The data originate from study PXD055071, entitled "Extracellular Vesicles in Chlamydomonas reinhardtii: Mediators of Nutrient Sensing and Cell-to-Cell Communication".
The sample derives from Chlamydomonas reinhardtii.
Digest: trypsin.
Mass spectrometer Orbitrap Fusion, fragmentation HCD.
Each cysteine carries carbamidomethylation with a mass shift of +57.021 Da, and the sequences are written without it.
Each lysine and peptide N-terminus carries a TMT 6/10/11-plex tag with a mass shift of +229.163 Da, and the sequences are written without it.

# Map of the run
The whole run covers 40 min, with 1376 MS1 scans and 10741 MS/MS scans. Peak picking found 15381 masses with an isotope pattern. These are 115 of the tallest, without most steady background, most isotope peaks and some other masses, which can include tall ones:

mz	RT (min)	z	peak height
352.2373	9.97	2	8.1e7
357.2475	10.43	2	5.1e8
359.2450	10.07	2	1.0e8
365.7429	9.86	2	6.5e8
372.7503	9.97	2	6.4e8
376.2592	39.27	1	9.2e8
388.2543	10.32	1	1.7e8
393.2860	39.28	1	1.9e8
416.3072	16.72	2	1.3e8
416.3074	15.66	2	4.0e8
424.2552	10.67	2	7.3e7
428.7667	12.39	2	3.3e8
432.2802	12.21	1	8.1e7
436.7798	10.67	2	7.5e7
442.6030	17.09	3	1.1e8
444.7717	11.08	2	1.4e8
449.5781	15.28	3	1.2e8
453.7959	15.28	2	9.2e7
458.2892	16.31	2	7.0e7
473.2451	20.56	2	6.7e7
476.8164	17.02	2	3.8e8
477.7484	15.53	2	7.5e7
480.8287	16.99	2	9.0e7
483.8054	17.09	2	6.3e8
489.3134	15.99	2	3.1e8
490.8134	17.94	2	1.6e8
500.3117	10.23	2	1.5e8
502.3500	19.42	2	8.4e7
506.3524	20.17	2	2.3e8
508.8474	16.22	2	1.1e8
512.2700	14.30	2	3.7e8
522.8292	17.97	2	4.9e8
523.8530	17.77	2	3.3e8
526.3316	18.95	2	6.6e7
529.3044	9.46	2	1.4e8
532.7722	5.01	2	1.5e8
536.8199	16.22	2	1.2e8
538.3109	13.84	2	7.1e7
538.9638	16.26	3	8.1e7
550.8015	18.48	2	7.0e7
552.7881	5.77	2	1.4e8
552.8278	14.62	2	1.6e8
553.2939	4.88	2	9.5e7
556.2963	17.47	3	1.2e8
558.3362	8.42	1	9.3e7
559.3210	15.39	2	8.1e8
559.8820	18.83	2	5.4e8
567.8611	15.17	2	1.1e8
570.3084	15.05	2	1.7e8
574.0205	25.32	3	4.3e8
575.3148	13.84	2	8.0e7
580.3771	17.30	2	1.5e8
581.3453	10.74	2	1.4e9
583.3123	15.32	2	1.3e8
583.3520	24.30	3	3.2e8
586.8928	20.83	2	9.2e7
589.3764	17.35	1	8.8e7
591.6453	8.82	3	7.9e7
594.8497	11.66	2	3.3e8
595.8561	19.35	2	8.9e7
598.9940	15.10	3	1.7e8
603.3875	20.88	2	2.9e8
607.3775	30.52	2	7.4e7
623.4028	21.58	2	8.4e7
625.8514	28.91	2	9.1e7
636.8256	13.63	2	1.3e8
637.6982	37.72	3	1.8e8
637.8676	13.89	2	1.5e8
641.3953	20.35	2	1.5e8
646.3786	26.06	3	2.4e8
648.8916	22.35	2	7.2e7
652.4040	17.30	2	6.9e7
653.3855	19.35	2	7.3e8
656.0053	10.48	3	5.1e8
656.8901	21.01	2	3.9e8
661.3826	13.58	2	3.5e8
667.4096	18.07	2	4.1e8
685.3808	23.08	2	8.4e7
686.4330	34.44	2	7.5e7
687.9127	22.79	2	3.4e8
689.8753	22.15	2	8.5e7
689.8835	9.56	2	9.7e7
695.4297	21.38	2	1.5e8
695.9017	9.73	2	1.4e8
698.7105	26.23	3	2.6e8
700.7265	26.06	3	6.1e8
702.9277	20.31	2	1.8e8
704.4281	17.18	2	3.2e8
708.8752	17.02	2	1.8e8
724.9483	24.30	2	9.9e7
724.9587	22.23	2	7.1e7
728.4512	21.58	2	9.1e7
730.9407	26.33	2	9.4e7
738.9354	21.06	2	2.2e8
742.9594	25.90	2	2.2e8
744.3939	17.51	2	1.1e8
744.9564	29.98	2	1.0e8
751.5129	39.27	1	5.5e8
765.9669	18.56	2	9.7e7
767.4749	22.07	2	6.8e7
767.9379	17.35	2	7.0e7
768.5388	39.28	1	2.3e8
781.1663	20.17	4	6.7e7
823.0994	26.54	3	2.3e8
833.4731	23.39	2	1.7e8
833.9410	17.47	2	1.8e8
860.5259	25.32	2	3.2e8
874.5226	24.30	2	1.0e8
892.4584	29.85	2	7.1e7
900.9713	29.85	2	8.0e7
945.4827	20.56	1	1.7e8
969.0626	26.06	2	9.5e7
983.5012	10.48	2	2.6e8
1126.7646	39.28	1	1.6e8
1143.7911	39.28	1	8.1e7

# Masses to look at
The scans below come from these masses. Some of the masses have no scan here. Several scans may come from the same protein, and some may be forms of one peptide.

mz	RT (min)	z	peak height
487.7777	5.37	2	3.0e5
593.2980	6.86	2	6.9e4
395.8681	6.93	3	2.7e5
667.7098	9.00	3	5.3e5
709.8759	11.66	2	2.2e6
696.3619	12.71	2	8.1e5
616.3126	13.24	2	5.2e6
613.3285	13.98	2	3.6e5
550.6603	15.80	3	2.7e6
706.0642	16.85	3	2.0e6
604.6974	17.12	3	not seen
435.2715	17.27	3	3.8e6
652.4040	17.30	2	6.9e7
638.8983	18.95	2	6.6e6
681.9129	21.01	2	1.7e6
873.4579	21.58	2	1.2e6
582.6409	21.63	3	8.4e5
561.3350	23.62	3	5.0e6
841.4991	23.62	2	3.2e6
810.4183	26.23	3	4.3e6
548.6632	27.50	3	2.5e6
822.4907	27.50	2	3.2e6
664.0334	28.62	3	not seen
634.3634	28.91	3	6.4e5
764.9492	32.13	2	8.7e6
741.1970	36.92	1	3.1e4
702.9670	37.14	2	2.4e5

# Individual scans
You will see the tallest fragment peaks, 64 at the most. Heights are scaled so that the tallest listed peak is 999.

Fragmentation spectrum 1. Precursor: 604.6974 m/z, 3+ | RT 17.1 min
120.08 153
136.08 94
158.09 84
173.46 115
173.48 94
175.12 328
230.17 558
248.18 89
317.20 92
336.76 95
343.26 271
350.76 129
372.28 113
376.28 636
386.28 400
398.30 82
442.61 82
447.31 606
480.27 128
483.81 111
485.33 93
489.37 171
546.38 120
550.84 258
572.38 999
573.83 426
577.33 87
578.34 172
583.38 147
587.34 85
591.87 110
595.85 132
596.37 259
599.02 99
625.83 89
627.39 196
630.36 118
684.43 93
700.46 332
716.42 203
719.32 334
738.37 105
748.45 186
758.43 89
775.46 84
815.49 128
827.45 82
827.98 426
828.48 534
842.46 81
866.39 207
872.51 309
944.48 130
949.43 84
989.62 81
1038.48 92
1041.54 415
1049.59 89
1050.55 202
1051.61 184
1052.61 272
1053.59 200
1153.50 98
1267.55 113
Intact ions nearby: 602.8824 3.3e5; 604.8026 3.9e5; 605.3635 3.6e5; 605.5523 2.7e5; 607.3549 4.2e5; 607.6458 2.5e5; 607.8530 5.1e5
Fragment ions: [(230.17, "whole tag"), (1041.54, "y10"), (386.28, "b3++"), (175.12, "y1"), (627.39, "b8++"), (748.45, "b10++"), (944.48, "y9"), (350.76, "b2++"), (630.36, "y6"), (591.87, "b7++"), (599.02, "precursor-NH3+++"), (317.20, "y3"), (158.09, "y1-NH3"), (775.46, "b11-NH3++")]
Possible peptides:
#1 KLAPGQEALEAAR (0.98)
From: Dolichyl-diphosphooligosaccharide--protein glycosyltransferase subunit 1 (CHLRE_12g523300v5, A0A2K3D477)

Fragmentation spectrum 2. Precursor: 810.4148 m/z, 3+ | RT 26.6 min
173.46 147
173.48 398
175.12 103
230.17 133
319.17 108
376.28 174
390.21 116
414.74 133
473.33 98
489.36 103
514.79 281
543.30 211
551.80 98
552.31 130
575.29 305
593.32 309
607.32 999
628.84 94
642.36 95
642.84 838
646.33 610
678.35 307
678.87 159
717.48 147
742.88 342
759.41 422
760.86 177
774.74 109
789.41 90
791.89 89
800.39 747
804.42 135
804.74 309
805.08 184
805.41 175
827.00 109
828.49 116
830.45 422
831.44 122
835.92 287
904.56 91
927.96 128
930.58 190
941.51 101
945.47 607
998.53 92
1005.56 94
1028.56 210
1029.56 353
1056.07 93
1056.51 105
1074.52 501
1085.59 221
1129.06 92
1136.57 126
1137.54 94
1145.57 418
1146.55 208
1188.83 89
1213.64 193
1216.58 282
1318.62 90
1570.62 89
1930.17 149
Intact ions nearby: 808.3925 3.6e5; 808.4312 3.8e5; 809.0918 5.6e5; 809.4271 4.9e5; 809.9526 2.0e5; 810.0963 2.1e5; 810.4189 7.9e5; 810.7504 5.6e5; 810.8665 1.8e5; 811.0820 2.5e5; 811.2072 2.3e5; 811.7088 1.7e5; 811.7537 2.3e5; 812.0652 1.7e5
Fragment ions: [(607.32, "b9++"), (642.84, "b10++"), (800.39, "b13++"), (646.33, "y7"), (945.47, "y10"), (1074.52, "y11"), (830.45, "y9"), (759.41, "y8"), (1145.57, "y12"), (742.88, "b12++"), (804.74, "precursor-NH3+++"), (678.35, "b11++"), (575.29, "y6"), (835.92, "b14++"), (1216.58, "y13"), (514.79, "b7++"), (1085.59, "b8"), (543.30, "b8++"), (1028.56, "b7"), (1213.64, "b9"), (804.42, "precursor-H2O+++"), (414.74, "b5++"), (230.17, "whole tag"), (927.96, "b16++"), (390.21, "y4"), (828.49, "b5"), (319.17, "y3"), (1056.51, "y11-H2O"), (175.12, "y1"), (791.89, "b13-NH3++")]
Possible peptides:
#1 RAELEAEGQAAEDALANAASGR (0.99)
From: Glucose-6-phosphate 1-epimerase (CHLRE_05g234651v5, A0A2K3DSM7)

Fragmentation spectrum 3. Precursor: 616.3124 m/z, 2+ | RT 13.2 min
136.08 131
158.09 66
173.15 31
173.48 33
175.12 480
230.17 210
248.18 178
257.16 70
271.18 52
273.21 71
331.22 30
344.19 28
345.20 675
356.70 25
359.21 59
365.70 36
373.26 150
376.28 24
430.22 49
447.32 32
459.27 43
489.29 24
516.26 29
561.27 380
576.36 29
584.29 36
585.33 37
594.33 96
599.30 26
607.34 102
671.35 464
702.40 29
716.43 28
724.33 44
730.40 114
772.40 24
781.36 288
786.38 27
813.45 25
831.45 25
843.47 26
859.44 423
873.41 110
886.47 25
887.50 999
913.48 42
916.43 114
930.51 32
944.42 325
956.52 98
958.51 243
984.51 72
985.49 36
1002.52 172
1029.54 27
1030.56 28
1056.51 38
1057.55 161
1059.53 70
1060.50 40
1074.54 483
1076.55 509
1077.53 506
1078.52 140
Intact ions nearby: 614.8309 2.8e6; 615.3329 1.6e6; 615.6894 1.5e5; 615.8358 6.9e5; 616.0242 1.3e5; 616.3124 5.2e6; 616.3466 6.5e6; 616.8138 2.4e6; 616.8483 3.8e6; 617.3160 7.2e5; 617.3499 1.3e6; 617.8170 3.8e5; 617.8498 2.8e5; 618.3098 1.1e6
Fragment ions: [(175.12, "y1"), (671.35, "y5"), (561.27, "b3"), (944.42, "b6"), (781.36, "b5"), (230.17, "whole tag"), (136.08, "imm. Y"), (916.43, "a6"), (873.41, "y7"), (158.09, "y1-NH3"), (359.21, "b1"), (271.18, "y2-NH3"), (724.33, "b4"), (331.22, "a1"), (786.38, "y6")]
Possible peptides:
#1 ESDYGYIR (0.99)
From: H(+)-transporting two-sector ATPase (CHLRE_10g461050v5, A8I164)

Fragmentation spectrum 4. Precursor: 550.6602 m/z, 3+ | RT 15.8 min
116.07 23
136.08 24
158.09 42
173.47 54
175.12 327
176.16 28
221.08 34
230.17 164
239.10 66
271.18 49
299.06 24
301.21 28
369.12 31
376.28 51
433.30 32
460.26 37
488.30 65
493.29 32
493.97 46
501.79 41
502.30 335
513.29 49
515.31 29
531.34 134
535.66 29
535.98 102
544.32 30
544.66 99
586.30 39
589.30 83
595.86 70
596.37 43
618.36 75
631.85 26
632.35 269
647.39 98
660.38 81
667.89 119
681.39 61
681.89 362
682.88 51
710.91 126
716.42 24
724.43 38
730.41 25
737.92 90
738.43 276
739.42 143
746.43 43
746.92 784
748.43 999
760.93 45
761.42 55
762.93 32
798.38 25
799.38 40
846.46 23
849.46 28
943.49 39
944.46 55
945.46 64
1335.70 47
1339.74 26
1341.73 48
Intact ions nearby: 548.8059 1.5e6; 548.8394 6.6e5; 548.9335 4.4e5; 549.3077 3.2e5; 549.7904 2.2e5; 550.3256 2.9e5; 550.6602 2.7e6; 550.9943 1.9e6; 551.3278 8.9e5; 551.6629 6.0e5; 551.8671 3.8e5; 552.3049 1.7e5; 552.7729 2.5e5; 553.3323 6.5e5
Fragment ions: [(681.89, "b8++"), (502.30, "b5++"), (175.12, "y1"), (738.43, "b9++"), (632.35, "b7++"), (230.17, "whole tag"), (531.34, "y7++"), (544.66, "precursor-H2O+++"), (647.39, "y5"), (589.30, "b3"), (660.38, "y9++"), (595.86, "y8++"), (271.18, "y2-NH3"), (158.09, "y1-NH3"), (460.26, "b2"), (493.29, "b5-H2O++"), (136.08, "imm. Y")]
Possible peptides:
#1 TEEGKPYVLR (0.99)
From: Aspartate aminotransferase (CHLRE_09g387726v5, A8J129)

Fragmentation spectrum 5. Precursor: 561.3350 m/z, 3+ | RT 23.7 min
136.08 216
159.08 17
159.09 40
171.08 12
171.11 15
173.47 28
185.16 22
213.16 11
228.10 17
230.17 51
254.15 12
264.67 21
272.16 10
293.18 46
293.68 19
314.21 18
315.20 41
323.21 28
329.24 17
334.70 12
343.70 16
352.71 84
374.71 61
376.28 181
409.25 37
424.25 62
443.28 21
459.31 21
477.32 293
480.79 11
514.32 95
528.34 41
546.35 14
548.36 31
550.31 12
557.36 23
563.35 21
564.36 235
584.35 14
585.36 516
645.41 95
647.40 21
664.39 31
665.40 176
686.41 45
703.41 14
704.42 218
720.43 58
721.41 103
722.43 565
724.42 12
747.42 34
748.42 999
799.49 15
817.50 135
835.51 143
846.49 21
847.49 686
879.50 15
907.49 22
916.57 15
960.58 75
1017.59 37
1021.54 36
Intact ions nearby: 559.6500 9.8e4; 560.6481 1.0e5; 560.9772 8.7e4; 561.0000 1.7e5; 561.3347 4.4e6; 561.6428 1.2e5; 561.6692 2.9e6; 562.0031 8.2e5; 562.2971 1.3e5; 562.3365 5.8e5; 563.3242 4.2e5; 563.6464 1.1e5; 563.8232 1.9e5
Fragment ions: [(748.42, "b5"), (847.49, "b6"), (722.43, "y5"), (585.36, "b4"), (477.32, "y2"), (564.36, "y3"), (704.42, "y5-H2O"), (136.08, "imm. Y"), (376.28, "y1"), (665.40, "y4"), (835.51, "y6"), (817.50, "y6-H2O"), (514.32, "b3"), (352.71, "y5-H2O++"), (960.58, "b7"), (720.43, "a5"), (230.17, "whole tag"), (1017.59, "b8"), (409.25, "y6-H2O++"), (557.36, "a4"), (185.16, "internal VI-CO"), (443.28, "b2"), (647.40, "y4-H2O"), (459.31, "y2-H2O"), (329.24, "b1"), (159.08, "internal GT"), (171.11, "internal IG"), (916.57, "y7-H2O"), (546.35, "y3-H2O"), (254.15, "internal IGT-H2O"), (213.16, "internal VI"), (272.16, "internal IGT")]
Possible peptides:
#1 VNAAYVIGTSTK (0.99)
From: Uncharacterized protein (CHLRE_01g011000v5, A8HP90)

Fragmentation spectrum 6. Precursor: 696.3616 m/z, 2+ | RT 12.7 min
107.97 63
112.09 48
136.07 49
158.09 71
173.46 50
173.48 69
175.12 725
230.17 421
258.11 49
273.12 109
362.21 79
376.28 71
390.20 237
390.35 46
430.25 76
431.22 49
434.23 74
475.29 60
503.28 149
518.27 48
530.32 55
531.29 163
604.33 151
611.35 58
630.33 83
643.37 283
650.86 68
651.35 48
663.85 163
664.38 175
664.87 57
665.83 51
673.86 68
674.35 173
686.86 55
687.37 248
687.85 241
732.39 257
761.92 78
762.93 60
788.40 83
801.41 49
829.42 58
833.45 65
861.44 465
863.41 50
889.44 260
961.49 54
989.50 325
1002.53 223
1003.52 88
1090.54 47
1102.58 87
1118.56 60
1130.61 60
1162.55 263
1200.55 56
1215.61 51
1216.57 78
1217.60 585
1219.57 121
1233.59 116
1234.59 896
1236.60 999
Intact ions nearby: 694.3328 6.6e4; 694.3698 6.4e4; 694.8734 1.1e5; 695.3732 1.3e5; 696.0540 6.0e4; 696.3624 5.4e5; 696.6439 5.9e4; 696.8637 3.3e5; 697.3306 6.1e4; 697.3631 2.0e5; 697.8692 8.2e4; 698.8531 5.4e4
Fragment ions: [(175.12, "y1"), (1217.60, "b8"), (861.44, "b5"), (230.17, "whole tag"), (989.50, "b6"), (889.44, "y7"), (732.39, "b4"), (687.37, "precursor-H2O++"), (687.85, "precursor-NH3++"), (390.20, "b1"), (1002.53, "y8"), (531.29, "y4"), (604.33, "b3"), (503.28, "b2"), (273.12, "y2-NH3"), (1102.58, "b7"), (788.40, "y6"), (362.21, "a1"), (158.09, "y1-NH3"), (475.29, "a2"), (258.11, "internal QE"), (112.09, "imm. R-NH3")]
Possible peptides:
#1 CLTQEQLDR (0.99)
From: CSC1/OSCA1-like cytosolic domain-containing protein (CHLRE_12g533900v5, A0A2K3D4Z7)

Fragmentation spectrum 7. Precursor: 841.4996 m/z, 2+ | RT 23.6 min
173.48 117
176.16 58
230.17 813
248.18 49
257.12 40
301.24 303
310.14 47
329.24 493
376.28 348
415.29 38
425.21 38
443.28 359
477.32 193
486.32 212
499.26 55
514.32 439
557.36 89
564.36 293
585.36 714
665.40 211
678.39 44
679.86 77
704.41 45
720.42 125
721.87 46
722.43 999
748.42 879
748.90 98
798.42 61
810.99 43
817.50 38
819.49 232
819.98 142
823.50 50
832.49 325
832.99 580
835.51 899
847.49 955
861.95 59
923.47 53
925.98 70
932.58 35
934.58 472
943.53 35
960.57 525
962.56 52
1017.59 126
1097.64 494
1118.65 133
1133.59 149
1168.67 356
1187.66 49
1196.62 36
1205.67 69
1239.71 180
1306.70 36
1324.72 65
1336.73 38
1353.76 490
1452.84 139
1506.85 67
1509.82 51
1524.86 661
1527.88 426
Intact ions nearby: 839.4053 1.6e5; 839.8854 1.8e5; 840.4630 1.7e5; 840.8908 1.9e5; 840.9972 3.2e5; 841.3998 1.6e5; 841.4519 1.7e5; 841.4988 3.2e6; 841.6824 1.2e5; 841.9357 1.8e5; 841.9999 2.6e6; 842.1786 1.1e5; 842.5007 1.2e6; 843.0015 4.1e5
Same neutral mass as scan 5, at another charge and at about the same time. The peaks in common include that scan's b7, b8, y1, y2, y3, y4, y5 and y6.
Fragment ions: [(722.43, "y5"), (847.49, "b6"), (835.51, "y6"), (748.42, "b5"), (230.17, "whole tag"), (585.36, "b4"), (832.99, "precursor-NH3++"), (960.57, "b7"), (1097.64, "y8"), (329.24, "b1"), (1353.76, "y11"), (934.58, "y7"), (514.32, "b3"), (443.28, "b2"), (1168.67, "y9"), (376.28, "y1"), (832.49, "precursor-H2O++"), (301.24, "a1"), (564.36, "y3"), (819.49, "a6"), (486.32, "a3"), (665.40, "y4"), (477.32, "y2"), (1239.71, "y10"), (1118.65, "b9"), (1017.59, "b8"), (720.42, "a5"), (557.36, "a4"), (1205.67, "b10"), (1187.66, "b10-H2O"), (704.41, "y5-H2O"), (257.12, "internal NAA"), (415.29, "a2"), (817.50, "y6-H2O"), (1336.73, "y11-NH3"), (932.58, "a7")]
Possible peptides:
#1 VNAAYVIGTSTK (0.99)
From: Uncharacterized protein (CHLRE_01g011000v5, A8HP90)

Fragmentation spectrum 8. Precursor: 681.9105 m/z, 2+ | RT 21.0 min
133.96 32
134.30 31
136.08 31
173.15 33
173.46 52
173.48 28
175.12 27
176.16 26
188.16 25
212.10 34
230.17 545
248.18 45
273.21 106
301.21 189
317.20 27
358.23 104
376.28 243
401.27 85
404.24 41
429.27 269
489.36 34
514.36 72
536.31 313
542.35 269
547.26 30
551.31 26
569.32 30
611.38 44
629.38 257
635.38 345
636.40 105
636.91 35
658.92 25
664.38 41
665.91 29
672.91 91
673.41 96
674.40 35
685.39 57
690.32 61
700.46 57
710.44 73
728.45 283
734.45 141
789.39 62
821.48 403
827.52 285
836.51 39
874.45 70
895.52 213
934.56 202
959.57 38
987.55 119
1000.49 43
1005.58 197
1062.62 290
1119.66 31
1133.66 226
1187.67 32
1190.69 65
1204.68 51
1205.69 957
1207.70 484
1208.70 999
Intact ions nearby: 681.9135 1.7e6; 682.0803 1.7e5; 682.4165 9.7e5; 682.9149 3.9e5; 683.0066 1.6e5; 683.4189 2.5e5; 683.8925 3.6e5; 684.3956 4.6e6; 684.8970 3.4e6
Fragment ions: [(230.17, "whole tag"), (821.48, "y5"), (635.38, "y3"), (536.31, "y2"), (1062.62, "y8"), (827.52, "b7"), (728.45, "b6"), (429.27, "b3"), (542.35, "b4"), (629.38, "b5"), (376.28, "y1"), (934.56, "y6"), (301.21, "b1"), (734.45, "y4"), (987.55, "b8"), (273.21, "a1"), (358.23, "b2"), (673.41, "precursor-H2O++ isotope"), (672.91, "precursor-H2O++"), (401.27, "a3"), (710.44, "b6-H2O"), (514.36, "a4"), (700.46, "a6"), (611.38, "b5-H2O")]
Possible peptides:
#1 AGALSVVCK (0.99)
From: Aspartate aminotransferase (CHLRE_09g387726v5, A8J129)

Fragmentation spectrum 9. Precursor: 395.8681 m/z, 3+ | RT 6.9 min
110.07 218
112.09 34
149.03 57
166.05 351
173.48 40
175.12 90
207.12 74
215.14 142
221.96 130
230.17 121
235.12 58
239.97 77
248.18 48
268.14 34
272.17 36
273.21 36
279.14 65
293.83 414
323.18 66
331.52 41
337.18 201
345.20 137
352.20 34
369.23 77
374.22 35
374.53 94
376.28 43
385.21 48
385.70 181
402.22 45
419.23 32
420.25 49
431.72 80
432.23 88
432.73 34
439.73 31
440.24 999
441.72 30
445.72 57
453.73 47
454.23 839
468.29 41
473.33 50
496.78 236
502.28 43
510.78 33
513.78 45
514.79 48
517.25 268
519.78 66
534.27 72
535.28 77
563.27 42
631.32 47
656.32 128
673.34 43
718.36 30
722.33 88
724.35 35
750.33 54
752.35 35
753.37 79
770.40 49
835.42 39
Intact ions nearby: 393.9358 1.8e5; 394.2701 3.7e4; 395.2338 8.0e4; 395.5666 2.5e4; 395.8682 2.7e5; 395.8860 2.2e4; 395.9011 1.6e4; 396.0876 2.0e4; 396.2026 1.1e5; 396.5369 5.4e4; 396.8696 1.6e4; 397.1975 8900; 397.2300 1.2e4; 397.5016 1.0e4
Fragment ions: [(454.23, "b6++"), (166.05, "y1"), (517.25, "b3"), (110.07, "imm. H"), (337.18, "b4++"), (385.70, "b5++"), (215.14, "y2-CH4SO"), (345.20, "b1"), (656.32, "b4-NH3"), (230.17, "whole tag"), (374.53, "precursor-CH4SO+++"), (753.37, "b5-NH3"), (279.14, "y2"), (445.72, "b6-NH3++"), (770.40, "b5"), (402.22, "b2"), (673.34, "b4"), (374.22, "a2"), (112.09, "imm. R-NH3"), (352.20, "y3-CH4SO"), (510.78, "b7++")]
Possible peptides:
#1 DGDRPHLM(ox) (0.99)
From: Uncharacterized protein (CHLRE_01g011000v5, A8HP90)

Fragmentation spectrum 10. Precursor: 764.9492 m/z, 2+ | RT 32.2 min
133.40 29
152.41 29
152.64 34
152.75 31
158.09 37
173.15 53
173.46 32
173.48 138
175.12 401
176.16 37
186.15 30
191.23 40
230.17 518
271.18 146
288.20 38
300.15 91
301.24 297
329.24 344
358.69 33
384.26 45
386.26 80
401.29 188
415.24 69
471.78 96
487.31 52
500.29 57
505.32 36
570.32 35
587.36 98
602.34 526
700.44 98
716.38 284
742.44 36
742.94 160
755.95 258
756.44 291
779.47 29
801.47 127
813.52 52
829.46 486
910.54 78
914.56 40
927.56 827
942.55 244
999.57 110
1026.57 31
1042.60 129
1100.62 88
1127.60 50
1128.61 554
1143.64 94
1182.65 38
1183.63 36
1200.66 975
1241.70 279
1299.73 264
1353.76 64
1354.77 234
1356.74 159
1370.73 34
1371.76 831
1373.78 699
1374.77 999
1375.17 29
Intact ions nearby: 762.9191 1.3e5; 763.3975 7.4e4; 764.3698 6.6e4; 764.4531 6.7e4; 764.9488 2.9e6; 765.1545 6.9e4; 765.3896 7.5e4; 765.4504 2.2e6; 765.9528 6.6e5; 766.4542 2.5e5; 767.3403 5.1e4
Fragment ions: [(1200.66, "y11"), (927.56, "y8"), (1128.61, "b9"), (602.34, "b4"), (230.17, "whole tag"), (829.46, "b6"), (175.12, "y1"), (329.24, "b1"), (301.24, "a1"), (756.44, "precursor-NH3++"), (716.38, "b5"), (1241.70, "b10"), (755.95, "precursor-H2O++"), (942.55, "b7"), (1354.77, "b11"), (401.29, "y3"), (271.18, "y2-NH3"), (1042.60, "y9"), (801.47, "a6"), (999.57, "b8"), (587.36, "y5"), (700.44, "y6"), (1143.64, "y10"), (300.15, "internal IGE"), (1100.62, "a9"), (386.26, "b2"), (910.54, "y8-NH3"), (487.31, "b3"), (813.52, "y7"), (384.26, "y3-NH3"), (288.20, "y2"), (1182.65, "y11-H2O"), (158.09, "y1-NH3"), (1183.63, "y11-NH3"), (570.32, "y5-NH3")]
Possible peptides:
#1 VGTDNLIGEIIR (0.99)
From: H(+)-transporting two-sector ATPase (CHLRE_10g461050v5, A8I164)

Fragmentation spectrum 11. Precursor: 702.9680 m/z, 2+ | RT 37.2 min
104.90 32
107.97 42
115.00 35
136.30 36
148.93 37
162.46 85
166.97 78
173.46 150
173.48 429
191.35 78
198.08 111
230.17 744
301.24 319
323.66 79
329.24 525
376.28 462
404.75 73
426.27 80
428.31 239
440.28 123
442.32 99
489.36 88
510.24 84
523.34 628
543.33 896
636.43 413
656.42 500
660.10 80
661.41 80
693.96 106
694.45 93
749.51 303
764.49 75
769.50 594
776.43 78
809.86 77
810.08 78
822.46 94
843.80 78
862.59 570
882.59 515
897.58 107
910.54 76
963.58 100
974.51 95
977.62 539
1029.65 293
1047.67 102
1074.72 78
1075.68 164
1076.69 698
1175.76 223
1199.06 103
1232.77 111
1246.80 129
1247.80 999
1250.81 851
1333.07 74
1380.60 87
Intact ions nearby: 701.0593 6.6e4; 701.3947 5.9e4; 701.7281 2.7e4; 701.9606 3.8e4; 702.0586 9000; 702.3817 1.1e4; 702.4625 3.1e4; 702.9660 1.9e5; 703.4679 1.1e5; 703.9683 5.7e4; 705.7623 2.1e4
Fragment ions: [(543.33, "b3"), (230.17, "whole tag"), (1076.69, "y7"), (523.34, "y2"), (769.50, "b5"), (862.59, "y5"), (977.62, "y6"), (329.24, "b1"), (882.59, "b6"), (656.42, "b4"), (376.28, "y1"), (636.43, "y3"), (301.24, "a1"), (749.51, "y4"), (1029.65, "b7"), (428.31, "b2"), (693.96, "precursor-H2O++"), (694.45, "precursor-NH3++")]
Possible peptides:
#1 VVDLLIFK (0.99)
From: NADH:ubiquinone oxidoreductase B14 subunit (CHLRE_12g555250v5, Q6UKY9)

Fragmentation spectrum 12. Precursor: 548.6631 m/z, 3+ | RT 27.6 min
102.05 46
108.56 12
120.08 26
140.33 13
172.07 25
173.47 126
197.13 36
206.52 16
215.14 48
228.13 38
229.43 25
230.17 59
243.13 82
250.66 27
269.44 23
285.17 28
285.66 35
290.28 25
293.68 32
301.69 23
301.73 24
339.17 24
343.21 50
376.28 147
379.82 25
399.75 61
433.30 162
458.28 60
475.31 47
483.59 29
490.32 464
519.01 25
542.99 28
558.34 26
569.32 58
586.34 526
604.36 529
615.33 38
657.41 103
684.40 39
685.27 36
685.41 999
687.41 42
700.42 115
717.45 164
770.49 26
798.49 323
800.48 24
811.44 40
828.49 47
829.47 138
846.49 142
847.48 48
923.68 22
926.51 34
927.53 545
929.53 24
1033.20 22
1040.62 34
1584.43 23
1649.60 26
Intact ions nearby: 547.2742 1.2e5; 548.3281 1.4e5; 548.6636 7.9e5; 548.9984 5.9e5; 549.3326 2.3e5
Fragment ions: [(685.41, "b4"), (927.53, "b6"), (604.36, "y4"), (586.34, "b3"), (490.32, "y3"), (798.49, "b5"), (717.45, "y5"), (433.30, "y2"), (376.28, "y1"), (846.49, "y6"), (829.47, "y6-NH3"), (700.42, "y5-NH3"), (657.41, "a4"), (243.13, "internal IE"), (458.28, "b2"), (230.17, "whole tag"), (215.14, "internal IE-CO"), (102.05, "imm. E"), (228.13, "internal QV"), (1040.62, "b7"), (542.99, "precursor-NH3+++"), (558.34, "a3"), (172.07, "internal NG")]
Possible peptides:
#1 LDQVIELNGGK (0.99)
From: Uncharacterized protein (CHLRE_01g002500v5, A0A2K3E4T1)

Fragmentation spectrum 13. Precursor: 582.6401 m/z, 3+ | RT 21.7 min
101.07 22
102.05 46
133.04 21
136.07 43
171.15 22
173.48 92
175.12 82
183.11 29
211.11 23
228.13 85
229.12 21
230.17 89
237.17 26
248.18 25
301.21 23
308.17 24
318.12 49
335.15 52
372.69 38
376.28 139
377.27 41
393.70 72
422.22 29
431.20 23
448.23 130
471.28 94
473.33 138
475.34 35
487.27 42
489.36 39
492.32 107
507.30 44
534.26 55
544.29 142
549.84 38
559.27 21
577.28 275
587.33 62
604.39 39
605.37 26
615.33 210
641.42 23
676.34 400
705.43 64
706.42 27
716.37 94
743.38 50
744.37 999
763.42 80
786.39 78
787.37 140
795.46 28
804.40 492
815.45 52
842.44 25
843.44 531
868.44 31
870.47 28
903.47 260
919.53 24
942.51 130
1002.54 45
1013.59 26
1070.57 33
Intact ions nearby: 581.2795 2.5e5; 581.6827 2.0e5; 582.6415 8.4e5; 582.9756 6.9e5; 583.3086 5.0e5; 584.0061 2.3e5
Fragment ions: [(744.37, "b6"), (843.44, "b7"), (804.40, "y6"), (676.34, "y5"), (577.28, "y4"), (903.47, "y7"), (615.33, "b5"), (544.29, "b4"), (787.37, "y6-NH3"), (448.23, "y3"), (942.51, "b8"), (230.17, "whole tag"), (228.13, "internal VQ"), (175.12, "y1"), (786.39, "y6-H2O"), (393.70, "y6-H2O++"), (587.33, "a5"), (335.15, "y2"), (815.45, "a7"), (318.12, "y2-NH3"), (102.05, "imm. E"), (1002.54, "y8"), (487.27, "b3"), (1070.57, "b9"), (301.21, "b1"), (431.20, "y3-NH3"), (211.11, "internal EV-H2O"), (101.07, "imm. Q"), (133.04, "imm. C(cam)"), (559.27, "y4-H2O"), (229.12, "internal EV")]
Possible peptides:
#1 AGEGAEVVQVELCR (0.99)
From: CSC1/OSCA1-like cytosolic domain-containing protein (CHLRE_12g533900v5, A0A2K3D4Z7)

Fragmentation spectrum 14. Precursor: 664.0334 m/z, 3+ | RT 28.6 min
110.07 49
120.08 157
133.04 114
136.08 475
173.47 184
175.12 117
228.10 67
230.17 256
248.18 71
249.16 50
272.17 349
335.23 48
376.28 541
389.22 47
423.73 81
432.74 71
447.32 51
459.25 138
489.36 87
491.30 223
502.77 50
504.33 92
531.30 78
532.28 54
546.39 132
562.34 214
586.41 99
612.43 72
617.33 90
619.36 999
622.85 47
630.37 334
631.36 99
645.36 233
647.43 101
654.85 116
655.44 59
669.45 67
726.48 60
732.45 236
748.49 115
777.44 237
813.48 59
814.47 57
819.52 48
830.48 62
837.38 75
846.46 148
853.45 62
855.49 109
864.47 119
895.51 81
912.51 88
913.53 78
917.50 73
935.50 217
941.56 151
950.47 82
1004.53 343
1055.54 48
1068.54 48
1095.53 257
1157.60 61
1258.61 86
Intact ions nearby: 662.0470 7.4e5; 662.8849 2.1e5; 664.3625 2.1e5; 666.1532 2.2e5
Fragment ions: [(136.08, "imm. Y"), (272.17, "y2"), (230.17, "whole tag"), (941.56, "b8"), (175.12, "y1"), (950.47, "y8"), (837.38, "y7"), (612.43, "b4"), (669.45, "b5"), (726.48, "b6")]
Possible peptides:
#1 VLGLGGSQVIDYTADPR (0.99)
From: Glucose-6-phosphate 1-epimerase (CHLRE_05g234651v5, A0A2K3DSM7)

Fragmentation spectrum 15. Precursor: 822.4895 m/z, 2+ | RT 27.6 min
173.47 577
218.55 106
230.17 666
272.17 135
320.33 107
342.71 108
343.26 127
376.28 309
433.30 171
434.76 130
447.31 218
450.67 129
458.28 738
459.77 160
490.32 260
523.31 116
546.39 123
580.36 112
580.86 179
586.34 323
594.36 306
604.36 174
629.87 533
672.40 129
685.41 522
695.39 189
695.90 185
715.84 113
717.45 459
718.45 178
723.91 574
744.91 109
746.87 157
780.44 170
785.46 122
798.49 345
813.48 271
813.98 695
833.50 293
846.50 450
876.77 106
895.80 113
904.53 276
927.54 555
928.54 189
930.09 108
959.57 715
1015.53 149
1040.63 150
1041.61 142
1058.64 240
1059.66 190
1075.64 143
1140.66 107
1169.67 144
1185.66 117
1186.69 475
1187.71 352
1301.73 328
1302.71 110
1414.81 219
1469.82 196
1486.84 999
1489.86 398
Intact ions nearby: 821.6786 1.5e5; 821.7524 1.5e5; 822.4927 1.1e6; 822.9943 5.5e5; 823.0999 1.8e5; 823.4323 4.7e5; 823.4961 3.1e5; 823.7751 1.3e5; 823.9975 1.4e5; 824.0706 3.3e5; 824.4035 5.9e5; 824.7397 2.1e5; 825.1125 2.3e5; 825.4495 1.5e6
Same neutral mass as scan 12, in a different charge state and at about the same time. Shared peaks include scan 12's b6, b7, y1, y2, y3, y4, y5 and y6.
Fragment ions: [(458.28, "b2"), (959.57, "y7"), (813.98, "precursor-NH3++"), (230.17, "whole tag"), (927.54, "b6"), (685.41, "b4"), (1186.69, "y9"), (717.45, "y5"), (846.50, "y6"), (798.49, "b5"), (1301.73, "y10"), (586.34, "b3"), (376.28, "y1"), (813.48, "precursor-H2O++"), (490.32, "y3"), (1058.64, "y8"), (604.36, "y4"), (433.30, "y2"), (1040.63, "b7"), (1169.67, "y9-NH3"), (1041.61, "y8-NH3"), (343.26, "b1")]
Possible peptides:
#1 LDQVIELNGGK (0.99)
From: Uncharacterized protein (CHLRE_01g002500v5, A0A2K3E4T1)

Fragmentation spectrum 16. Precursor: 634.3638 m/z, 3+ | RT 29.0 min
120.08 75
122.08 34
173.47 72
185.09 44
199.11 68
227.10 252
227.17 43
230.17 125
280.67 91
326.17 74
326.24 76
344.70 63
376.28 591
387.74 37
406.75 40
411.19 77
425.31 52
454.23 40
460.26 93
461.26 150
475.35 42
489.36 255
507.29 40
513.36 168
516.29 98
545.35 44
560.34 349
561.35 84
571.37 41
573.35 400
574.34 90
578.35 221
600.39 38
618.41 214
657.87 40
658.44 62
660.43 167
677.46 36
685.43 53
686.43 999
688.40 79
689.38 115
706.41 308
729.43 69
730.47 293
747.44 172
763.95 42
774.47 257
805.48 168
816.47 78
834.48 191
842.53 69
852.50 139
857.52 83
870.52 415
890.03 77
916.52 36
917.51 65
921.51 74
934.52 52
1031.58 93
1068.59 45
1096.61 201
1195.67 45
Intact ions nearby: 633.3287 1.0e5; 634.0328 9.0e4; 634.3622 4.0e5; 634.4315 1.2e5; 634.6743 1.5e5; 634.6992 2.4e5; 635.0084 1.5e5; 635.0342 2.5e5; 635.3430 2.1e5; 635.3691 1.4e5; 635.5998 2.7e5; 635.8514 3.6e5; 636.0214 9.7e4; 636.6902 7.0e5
Fragment ions: [(686.43, "b4"), (376.28, "y1"), (870.52, "b6"), (573.35, "b3"), (560.34, "y2-H2O"), (706.41, "y3"), (227.10, "internal PE"), (578.35, "y2"), (1096.61, "b8"), (805.48, "y4"), (852.50, "b6-H2O"), (230.17, "whole tag"), (689.38, "y3-NH3"), (516.29, "y6++"), (1031.58, "y6"), (460.26, "b2"), (688.40, "y3-H2O"), (411.19, "internal PSPE"), (326.17, "internal PEV"), (199.11, "internal PE-CO"), (658.44, "a4"), (934.52, "y5"), (1195.67, "b9"), (545.35, "a3"), (185.09, "internal PS"), (227.17, "internal LL"), (507.29, "y6-H2O++"), (454.23, "internal PEVQ")]
Possible peptides:
#1 TELLPSPEVQW(ox)K (0.90)
From: Uncharacterized protein (CHLRE_01g002500v5, A0A2K3E4T1)

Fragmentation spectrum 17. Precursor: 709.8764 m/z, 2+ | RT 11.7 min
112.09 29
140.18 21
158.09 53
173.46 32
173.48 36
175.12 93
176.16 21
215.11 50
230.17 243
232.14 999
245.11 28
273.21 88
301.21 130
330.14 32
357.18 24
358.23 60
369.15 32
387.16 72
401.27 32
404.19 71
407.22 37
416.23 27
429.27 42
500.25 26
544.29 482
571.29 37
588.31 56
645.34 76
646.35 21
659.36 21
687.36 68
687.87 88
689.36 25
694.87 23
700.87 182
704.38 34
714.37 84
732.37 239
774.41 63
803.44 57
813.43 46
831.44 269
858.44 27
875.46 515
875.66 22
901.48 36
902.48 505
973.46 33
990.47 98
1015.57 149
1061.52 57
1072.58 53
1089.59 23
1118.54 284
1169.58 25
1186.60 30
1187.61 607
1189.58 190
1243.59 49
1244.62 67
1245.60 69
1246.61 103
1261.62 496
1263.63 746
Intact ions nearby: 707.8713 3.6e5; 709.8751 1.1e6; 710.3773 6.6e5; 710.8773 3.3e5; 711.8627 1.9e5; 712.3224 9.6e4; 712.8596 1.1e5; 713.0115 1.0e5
Fragment ions: [(232.14, "y2"), (1187.61, "b11"), (875.46, "y9"), (902.48, "b8"), (544.29, "b4"), (1118.54, "y12"), (831.44, "b7"), (230.17, "whole tag"), (732.37, "b6"), (700.87, "precursor-H2O++"), (1015.57, "b9"), (301.21, "b1"), (990.47, "y10"), (175.12, "y1"), (273.21, "a1"), (714.37, "b6-H2O"), (645.34, "b5"), (387.16, "y4-NH3"), (404.19, "y4"), (1244.62, "b12"), (774.41, "y8"), (358.23, "b2"), (1061.52, "y11"), (803.44, "a7"), (588.31, "y6"), (158.09, "y1-NH3"), (1072.58, "b10"), (215.11, "y2-NH3"), (813.43, "b7-H2O"), (429.27, "b3"), (571.29, "y6-NH3"), (704.38, "a6"), (973.46, "y10-NH3"), (401.27, "a3"), (330.14, "y3-NH3"), (112.09, "imm. R-NH3"), (500.25, "y5-NH3"), (357.18, "internal AIGD")]
Possible peptides:
#1 AGADTSVAIGDGR (0.99)
From: Uncharacterized protein (CHLRE_17g746697v5, A0A2K3CS38)

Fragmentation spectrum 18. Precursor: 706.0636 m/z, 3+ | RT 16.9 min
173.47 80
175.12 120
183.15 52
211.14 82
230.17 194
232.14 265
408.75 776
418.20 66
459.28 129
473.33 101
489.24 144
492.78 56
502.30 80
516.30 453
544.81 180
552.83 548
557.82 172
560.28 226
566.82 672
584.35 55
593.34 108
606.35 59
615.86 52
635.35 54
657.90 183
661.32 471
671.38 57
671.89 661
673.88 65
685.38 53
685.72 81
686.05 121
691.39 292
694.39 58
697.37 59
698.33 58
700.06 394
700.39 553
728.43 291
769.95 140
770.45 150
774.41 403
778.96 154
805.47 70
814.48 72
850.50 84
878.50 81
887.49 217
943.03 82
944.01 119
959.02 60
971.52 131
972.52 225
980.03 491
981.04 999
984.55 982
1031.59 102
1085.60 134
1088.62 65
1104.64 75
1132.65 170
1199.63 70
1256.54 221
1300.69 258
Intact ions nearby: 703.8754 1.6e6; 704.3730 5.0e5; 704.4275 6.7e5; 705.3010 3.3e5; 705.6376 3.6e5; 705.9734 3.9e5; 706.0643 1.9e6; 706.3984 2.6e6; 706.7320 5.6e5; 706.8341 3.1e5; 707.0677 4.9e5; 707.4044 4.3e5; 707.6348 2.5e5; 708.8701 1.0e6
Fragment ions: [(984.55, "y10"), (408.75, "b3++"), (566.82, "b6++"), (671.89, "b8++"), (700.39, "precursor-NH3+++"), (661.32, "y7"), (516.30, "b5++"), (774.41, "y8"), (700.06, "precursor-H2O+++"), (728.43, "b9++"), (232.14, "y2"), (1300.69, "y13"), (560.28, "y6"), (887.49, "y9"), (230.17, "whole tag"), (557.82, "b6-H2O++"), (1132.65, "b6"), (778.96, "b10++"), (770.45, "b10-H2O++ isotope"), (489.24, "y5"), (769.95, "b10-H2O++"), (1085.60, "y11"), (459.28, "b4++"), (175.12, "y1"), (1031.59, "b5"), (943.03, "b14++"), (211.14, "internal PL"), (878.50, "b13++"), (1104.64, "a6"), (814.48, "b11++"), (1199.63, "y12"), (805.47, "b11-H2O++"), (418.20, "y4"), (606.35, "b7-H2O++"), (492.78, "y10++"), (183.15, "internal PL-CO")]
Possible peptides:
#1 NKDTNTPLLTAAGEGR (0.99)
From: Uncharacterized protein (CHLRE_17g746697v5, A0A2K3CS38)

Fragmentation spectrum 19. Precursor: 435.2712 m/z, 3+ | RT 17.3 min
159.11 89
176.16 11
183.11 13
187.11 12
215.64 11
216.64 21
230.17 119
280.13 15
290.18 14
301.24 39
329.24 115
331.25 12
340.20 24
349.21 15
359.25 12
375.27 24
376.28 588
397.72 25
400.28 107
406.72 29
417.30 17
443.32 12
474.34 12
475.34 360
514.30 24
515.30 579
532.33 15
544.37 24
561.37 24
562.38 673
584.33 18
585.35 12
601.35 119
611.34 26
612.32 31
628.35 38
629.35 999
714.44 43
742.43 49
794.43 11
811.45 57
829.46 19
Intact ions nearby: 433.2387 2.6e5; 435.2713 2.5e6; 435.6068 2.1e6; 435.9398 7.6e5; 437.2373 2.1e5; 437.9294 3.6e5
Fragment ions: [(629.35, "b4"), (562.38, "y3"), (376.28, "y1"), (515.30, "b3"), (475.34, "y2"), (601.35, "a4"), (230.17, "whole tag"), (329.24, "b1"), (400.28, "b2"), (159.11, "internal SV-CO"), (811.45, "b6-H2O"), (742.43, "b5"), (714.44, "a5"), (301.24, "a1"), (612.32, "b4-NH3"), (611.34, "b4-H2O"), (544.37, "y3-H2O"), (829.46, "b6"), (359.25, "y1-NH3"), (187.11, "internal SV")]
Possible peptides:
#1 VADNISVK (0.99)
From: Uncharacterized protein (CHLRE_01g002500v5, A0A2K3E4T1)

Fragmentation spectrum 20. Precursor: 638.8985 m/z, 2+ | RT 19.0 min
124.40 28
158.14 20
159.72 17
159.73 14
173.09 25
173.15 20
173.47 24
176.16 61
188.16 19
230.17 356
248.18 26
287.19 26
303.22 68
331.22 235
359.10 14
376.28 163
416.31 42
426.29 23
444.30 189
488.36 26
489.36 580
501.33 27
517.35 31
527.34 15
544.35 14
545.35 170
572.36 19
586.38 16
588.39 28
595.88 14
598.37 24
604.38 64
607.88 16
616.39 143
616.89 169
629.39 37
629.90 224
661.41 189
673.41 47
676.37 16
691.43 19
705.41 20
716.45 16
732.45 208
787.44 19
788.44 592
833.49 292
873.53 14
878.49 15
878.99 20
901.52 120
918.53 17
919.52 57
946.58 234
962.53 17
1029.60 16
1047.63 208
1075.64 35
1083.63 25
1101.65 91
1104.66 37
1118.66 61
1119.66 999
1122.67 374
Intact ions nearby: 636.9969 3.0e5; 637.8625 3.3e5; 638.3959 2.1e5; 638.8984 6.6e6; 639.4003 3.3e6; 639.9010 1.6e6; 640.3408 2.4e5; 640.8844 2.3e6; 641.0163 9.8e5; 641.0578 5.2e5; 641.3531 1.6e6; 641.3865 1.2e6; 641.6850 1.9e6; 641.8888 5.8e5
Fragment ions: [(788.44, "b6"), (489.36, "y2"), (230.17, "whole tag"), (833.49, "y6"), (331.22, "b1"), (946.58, "y7"), (629.90, "precursor-H2O++"), (732.45, "y5"), (661.41, "y4"), (444.30, "b2"), (545.35, "b3"), (376.28, "y1"), (616.39, "b4"), (901.52, "b7"), (303.22, "a1"), (673.41, "b5"), (416.31, "a2"), (517.35, "a3"), (588.39, "a4"), (173.09, "internal TA"), (598.37, "b4-H2O"), (426.29, "b2-H2O"), (586.38, "y3-H2O"), (527.34, "b3-H2O"), (873.53, "a7")]
Possible peptides:
#1 TLTAGDLK (0.99)
From: Transmembrane 9 superfamily member (CHLRE_16g675958v5, A0A2K3CTZ8)

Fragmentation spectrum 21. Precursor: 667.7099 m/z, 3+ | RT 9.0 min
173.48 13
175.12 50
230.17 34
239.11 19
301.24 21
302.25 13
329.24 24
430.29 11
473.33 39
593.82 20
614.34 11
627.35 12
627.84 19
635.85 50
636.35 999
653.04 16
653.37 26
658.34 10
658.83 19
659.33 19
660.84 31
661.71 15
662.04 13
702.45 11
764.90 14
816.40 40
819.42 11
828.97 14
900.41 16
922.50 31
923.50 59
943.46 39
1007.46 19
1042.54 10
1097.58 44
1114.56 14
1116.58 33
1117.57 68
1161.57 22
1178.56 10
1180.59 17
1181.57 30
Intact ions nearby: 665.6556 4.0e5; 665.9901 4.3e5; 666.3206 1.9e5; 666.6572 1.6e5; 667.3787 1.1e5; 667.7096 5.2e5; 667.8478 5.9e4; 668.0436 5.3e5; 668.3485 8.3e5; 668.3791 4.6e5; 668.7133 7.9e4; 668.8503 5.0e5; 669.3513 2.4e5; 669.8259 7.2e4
Fragment ions: [(473.33, "y2"), (230.17, "whole tag"), (661.71, "precursor-H2O+++"), (764.90, "b15++"), (828.97, "y16++"), (662.04, "precursor-NH3+++"), (702.45, "y5")]
Possible peptides:
#1 DAASRPAATGTAGATPK (0.35)
From: EF-1-gamma C-terminal domain-containing protein (CHLRE_16g690991v5, A0A2K3CW94), if the peptide is right

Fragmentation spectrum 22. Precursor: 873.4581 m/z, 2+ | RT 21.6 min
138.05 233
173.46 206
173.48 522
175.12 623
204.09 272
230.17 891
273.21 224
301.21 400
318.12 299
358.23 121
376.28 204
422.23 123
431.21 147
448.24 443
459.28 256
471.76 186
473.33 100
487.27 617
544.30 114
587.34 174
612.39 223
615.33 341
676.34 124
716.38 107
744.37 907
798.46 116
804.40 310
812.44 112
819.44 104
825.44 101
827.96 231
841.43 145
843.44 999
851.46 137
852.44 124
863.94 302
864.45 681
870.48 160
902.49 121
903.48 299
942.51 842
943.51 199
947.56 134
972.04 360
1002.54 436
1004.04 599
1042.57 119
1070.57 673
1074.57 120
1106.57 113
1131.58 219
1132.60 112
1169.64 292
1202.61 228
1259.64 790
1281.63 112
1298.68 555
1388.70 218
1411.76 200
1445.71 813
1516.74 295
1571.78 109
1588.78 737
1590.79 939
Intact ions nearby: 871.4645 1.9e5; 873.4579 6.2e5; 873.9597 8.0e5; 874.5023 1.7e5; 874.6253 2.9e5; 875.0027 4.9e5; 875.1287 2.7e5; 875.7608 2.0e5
Same neutral mass as scan 13, in a different charge state and at about the same time. Shared peaks include that scan's b8, b9, y1, y3, y5, y6, y7 and y8.
Fragment ions: [(843.44, "b7"), (744.37, "b6"), (230.17, "whole tag"), (942.51, "b8"), (1445.71, "y13"), (1259.64, "y11"), (864.45, "precursor-H2O++"), (1070.57, "b9"), (175.12, "y1"), (487.27, "b3"), (1298.68, "b11"), (448.24, "y3"), (1002.54, "y8"), (301.21, "b1"), (615.33, "b5"), (804.40, "y6"), (318.12, "y2-NH3"), (903.48, "y7"), (1169.64, "b10"), (459.28, "a3"), (1202.61, "y10"), (273.21, "a1"), (1131.58, "y9"), (1388.70, "y12"), (1411.76, "b12"), (587.34, "a5"), (431.21, "y3-NH3"), (676.34, "y5"), (358.23, "b2"), (1042.57, "a9"), (544.30, "b4"), (1281.63, "b11-NH3"), (1571.78, "b13"), (716.38, "a6"), (825.44, "b7-H2O")]
Possible peptides:
#1 AGEGAEVVQVELCR (0.99)
From: CSC1/OSCA1-like cytosolic domain-containing protein (CHLRE_12g533900v5, A0A2K3D4Z7)

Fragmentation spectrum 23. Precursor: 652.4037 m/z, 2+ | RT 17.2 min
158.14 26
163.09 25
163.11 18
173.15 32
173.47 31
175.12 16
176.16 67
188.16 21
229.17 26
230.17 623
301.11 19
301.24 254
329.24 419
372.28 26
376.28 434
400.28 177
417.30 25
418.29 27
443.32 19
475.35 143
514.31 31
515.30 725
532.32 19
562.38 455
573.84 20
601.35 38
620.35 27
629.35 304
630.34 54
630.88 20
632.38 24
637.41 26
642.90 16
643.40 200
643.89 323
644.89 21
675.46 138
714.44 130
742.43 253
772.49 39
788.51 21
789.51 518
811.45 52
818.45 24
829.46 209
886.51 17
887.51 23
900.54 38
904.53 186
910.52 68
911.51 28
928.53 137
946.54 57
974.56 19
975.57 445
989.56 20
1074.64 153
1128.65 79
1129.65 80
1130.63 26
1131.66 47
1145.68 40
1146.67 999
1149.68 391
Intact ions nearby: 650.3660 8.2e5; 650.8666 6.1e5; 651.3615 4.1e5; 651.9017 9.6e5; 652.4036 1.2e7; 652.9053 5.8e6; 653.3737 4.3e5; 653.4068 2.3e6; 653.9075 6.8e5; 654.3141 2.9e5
Same neutral mass as scan 19, in a different charge state and at about the same time. Shared peaks include scan 19's b2, b3, b4, b5, b6, y1, y2 and y3.
Fragment ions: [(515.30, "b3"), (230.17, "whole tag"), (789.51, "y5"), (562.38, "y3"), (975.57, "y7"), (376.28, "y1"), (329.24, "b1"), (643.89, "precursor-NH3++"), (629.35, "b4"), (301.24, "a1"), (742.43, "b5"), (829.46, "b6"), (643.40, "precursor-H2O++"), (904.53, "y6"), (400.28, "b2"), (475.35, "y2"), (675.46, "y4"), (928.53, "b7"), (714.44, "a5"), (910.52, "b7-H2O"), (811.45, "b6-H2O"), (772.49, "y5-NH3"), (601.35, "a4"), (900.54, "a7"), (911.51, "b7-NH3"), (372.28, "a2"), (887.51, "y6-NH3"), (301.11, "internal ADN")]
Possible peptides:
#1 VADNISVK (0.99)
From: Uncharacterized protein (CHLRE_01g002500v5, A0A2K3E4T1)

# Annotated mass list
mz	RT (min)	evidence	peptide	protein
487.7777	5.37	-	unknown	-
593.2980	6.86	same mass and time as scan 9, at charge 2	DGDRPHLM(ox)	Uncharacterized protein (A8HP90)
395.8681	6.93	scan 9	DGDRPHLM(ox)	Uncharacterized protein (A8HP90)
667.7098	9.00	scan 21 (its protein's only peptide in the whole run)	DAASRPAATGTAGATPK (only a guess)	EF-1-gamma C-terminal domain-containing protein (A0A2K3CW94), if the peptide is right (rests on one peptide)
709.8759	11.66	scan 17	AGADTSVAIGDGR	Uncharacterized protein (A0A2K3CS38)
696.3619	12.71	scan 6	CLTQEQLDR	CSC1/OSCA1-like cytosolic domain-containing protein (A0A2K3D4Z7)
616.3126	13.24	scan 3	ESDYGYIR	H(+)-transporting two-sector ATPase (A8I164)
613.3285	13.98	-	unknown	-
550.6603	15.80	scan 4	TEEGKPYVLR	Aspartate aminotransferase (A8J129)
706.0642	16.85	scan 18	NKDTNTPLLTAAGEGR	Uncharacterized protein (A0A2K3CS38)
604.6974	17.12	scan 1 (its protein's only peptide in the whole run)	KLAPGQEALEAAR	Dolichyl-diphosphooligosaccharide--protein glycosyltransferase subunit 1 (A0A2K3D477) (rests on one peptide)
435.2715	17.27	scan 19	VADNISVK	Uncharacterized protein (A0A2K3E4T1)
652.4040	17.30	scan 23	VADNISVK	Uncharacterized protein (A0A2K3E4T1)
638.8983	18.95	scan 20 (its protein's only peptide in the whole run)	TLTAGDLK	Transmembrane 9 superfamily member (A0A2K3CTZ8) (rests on one peptide)
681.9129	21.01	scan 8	AGALSVVCK	Aspartate aminotransferase (A8J129)
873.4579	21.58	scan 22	AGEGAEVVQVELCR	CSC1/OSCA1-like cytosolic domain-containing protein (A0A2K3D4Z7)
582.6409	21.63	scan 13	AGEGAEVVQVELCR	CSC1/OSCA1-like cytosolic domain-containing protein (A0A2K3D4Z7)
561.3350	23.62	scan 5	VNAAYVIGTSTK	Uncharacterized protein (A8HP90)
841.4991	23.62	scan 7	VNAAYVIGTSTK	Uncharacterized protein (A8HP90)
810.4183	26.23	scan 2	RAELEAEGQAAEDALANAASGR	Glucose-6-phosphate 1-epimerase (A0A2K3DSM7)
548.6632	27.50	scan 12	LDQVIELNGGK	Uncharacterized protein (A0A2K3E4T1)
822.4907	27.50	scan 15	LDQVIELNGGK	Uncharacterized protein (A0A2K3E4T1)
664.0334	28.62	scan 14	VLGLGGSQVIDYTADPR	Glucose-6-phosphate 1-epimerase (A0A2K3DSM7)
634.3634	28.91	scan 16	TELLPSPEVQW(ox)K	Uncharacterized protein (A0A2K3E4T1)
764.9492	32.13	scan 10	VGTDNLIGEIIR	H(+)-transporting two-sector ATPase (A8I164)
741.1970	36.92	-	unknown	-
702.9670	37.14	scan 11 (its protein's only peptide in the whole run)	VVDLLIFK	NADH:ubiquinone oxidoreductase B14 subunit (Q6UKY9) (rests on one peptide)

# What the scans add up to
- Scans 2 and 14: 2 peptides of Glucose-6-phosphate 1-epimerase (CHLRE_05g234651v5, A0A2K3DSM7). These scans cover residues 340-361 and 485-501 of its 648 residues.
- Scans 3 and 10: 2 peptides of H(+)-transporting two-sector ATPase (CHLRE_10g461050v5, A8I164). These scans cover residues 9-16 and 39-50 of its 616 residues.
- Scans 4 and 8: 2 peptides of Aspartate aminotransferase (CHLRE_09g387726v5, A8J129). These scans cover residues 62-71 and 286-294 of its 433 residues.
- Scans 5, 7 and 9: 2 peptides of Uncharacterized protein (CHLRE_01g011000v5, A8HP90). These scans cover residues 126-137 and 214-221 of its 223 residues.
- Scans 6, 13 and 22: 2 peptides of CSC1/OSCA1-like cytosolic domain-containing protein (CHLRE_12g533900v5, A0A2K3D4Z7). These scans cover residues 241-254 and 650-658 of its 1028 residues.
- Scans 12, 15, 16, 19 and 23: 3 peptides of Uncharacterized protein (CHLRE_01g002500v5, A0A2K3E4T1). These scans cover residues 25-32, 86-97 and 123-133 of its 243 residues.
- Scans 17 and 18: 2 peptides of Uncharacterized protein (CHLRE_17g746697v5, A0A2K3CS38). These scans cover residues 87-102 and 465-477 of its 504 residues.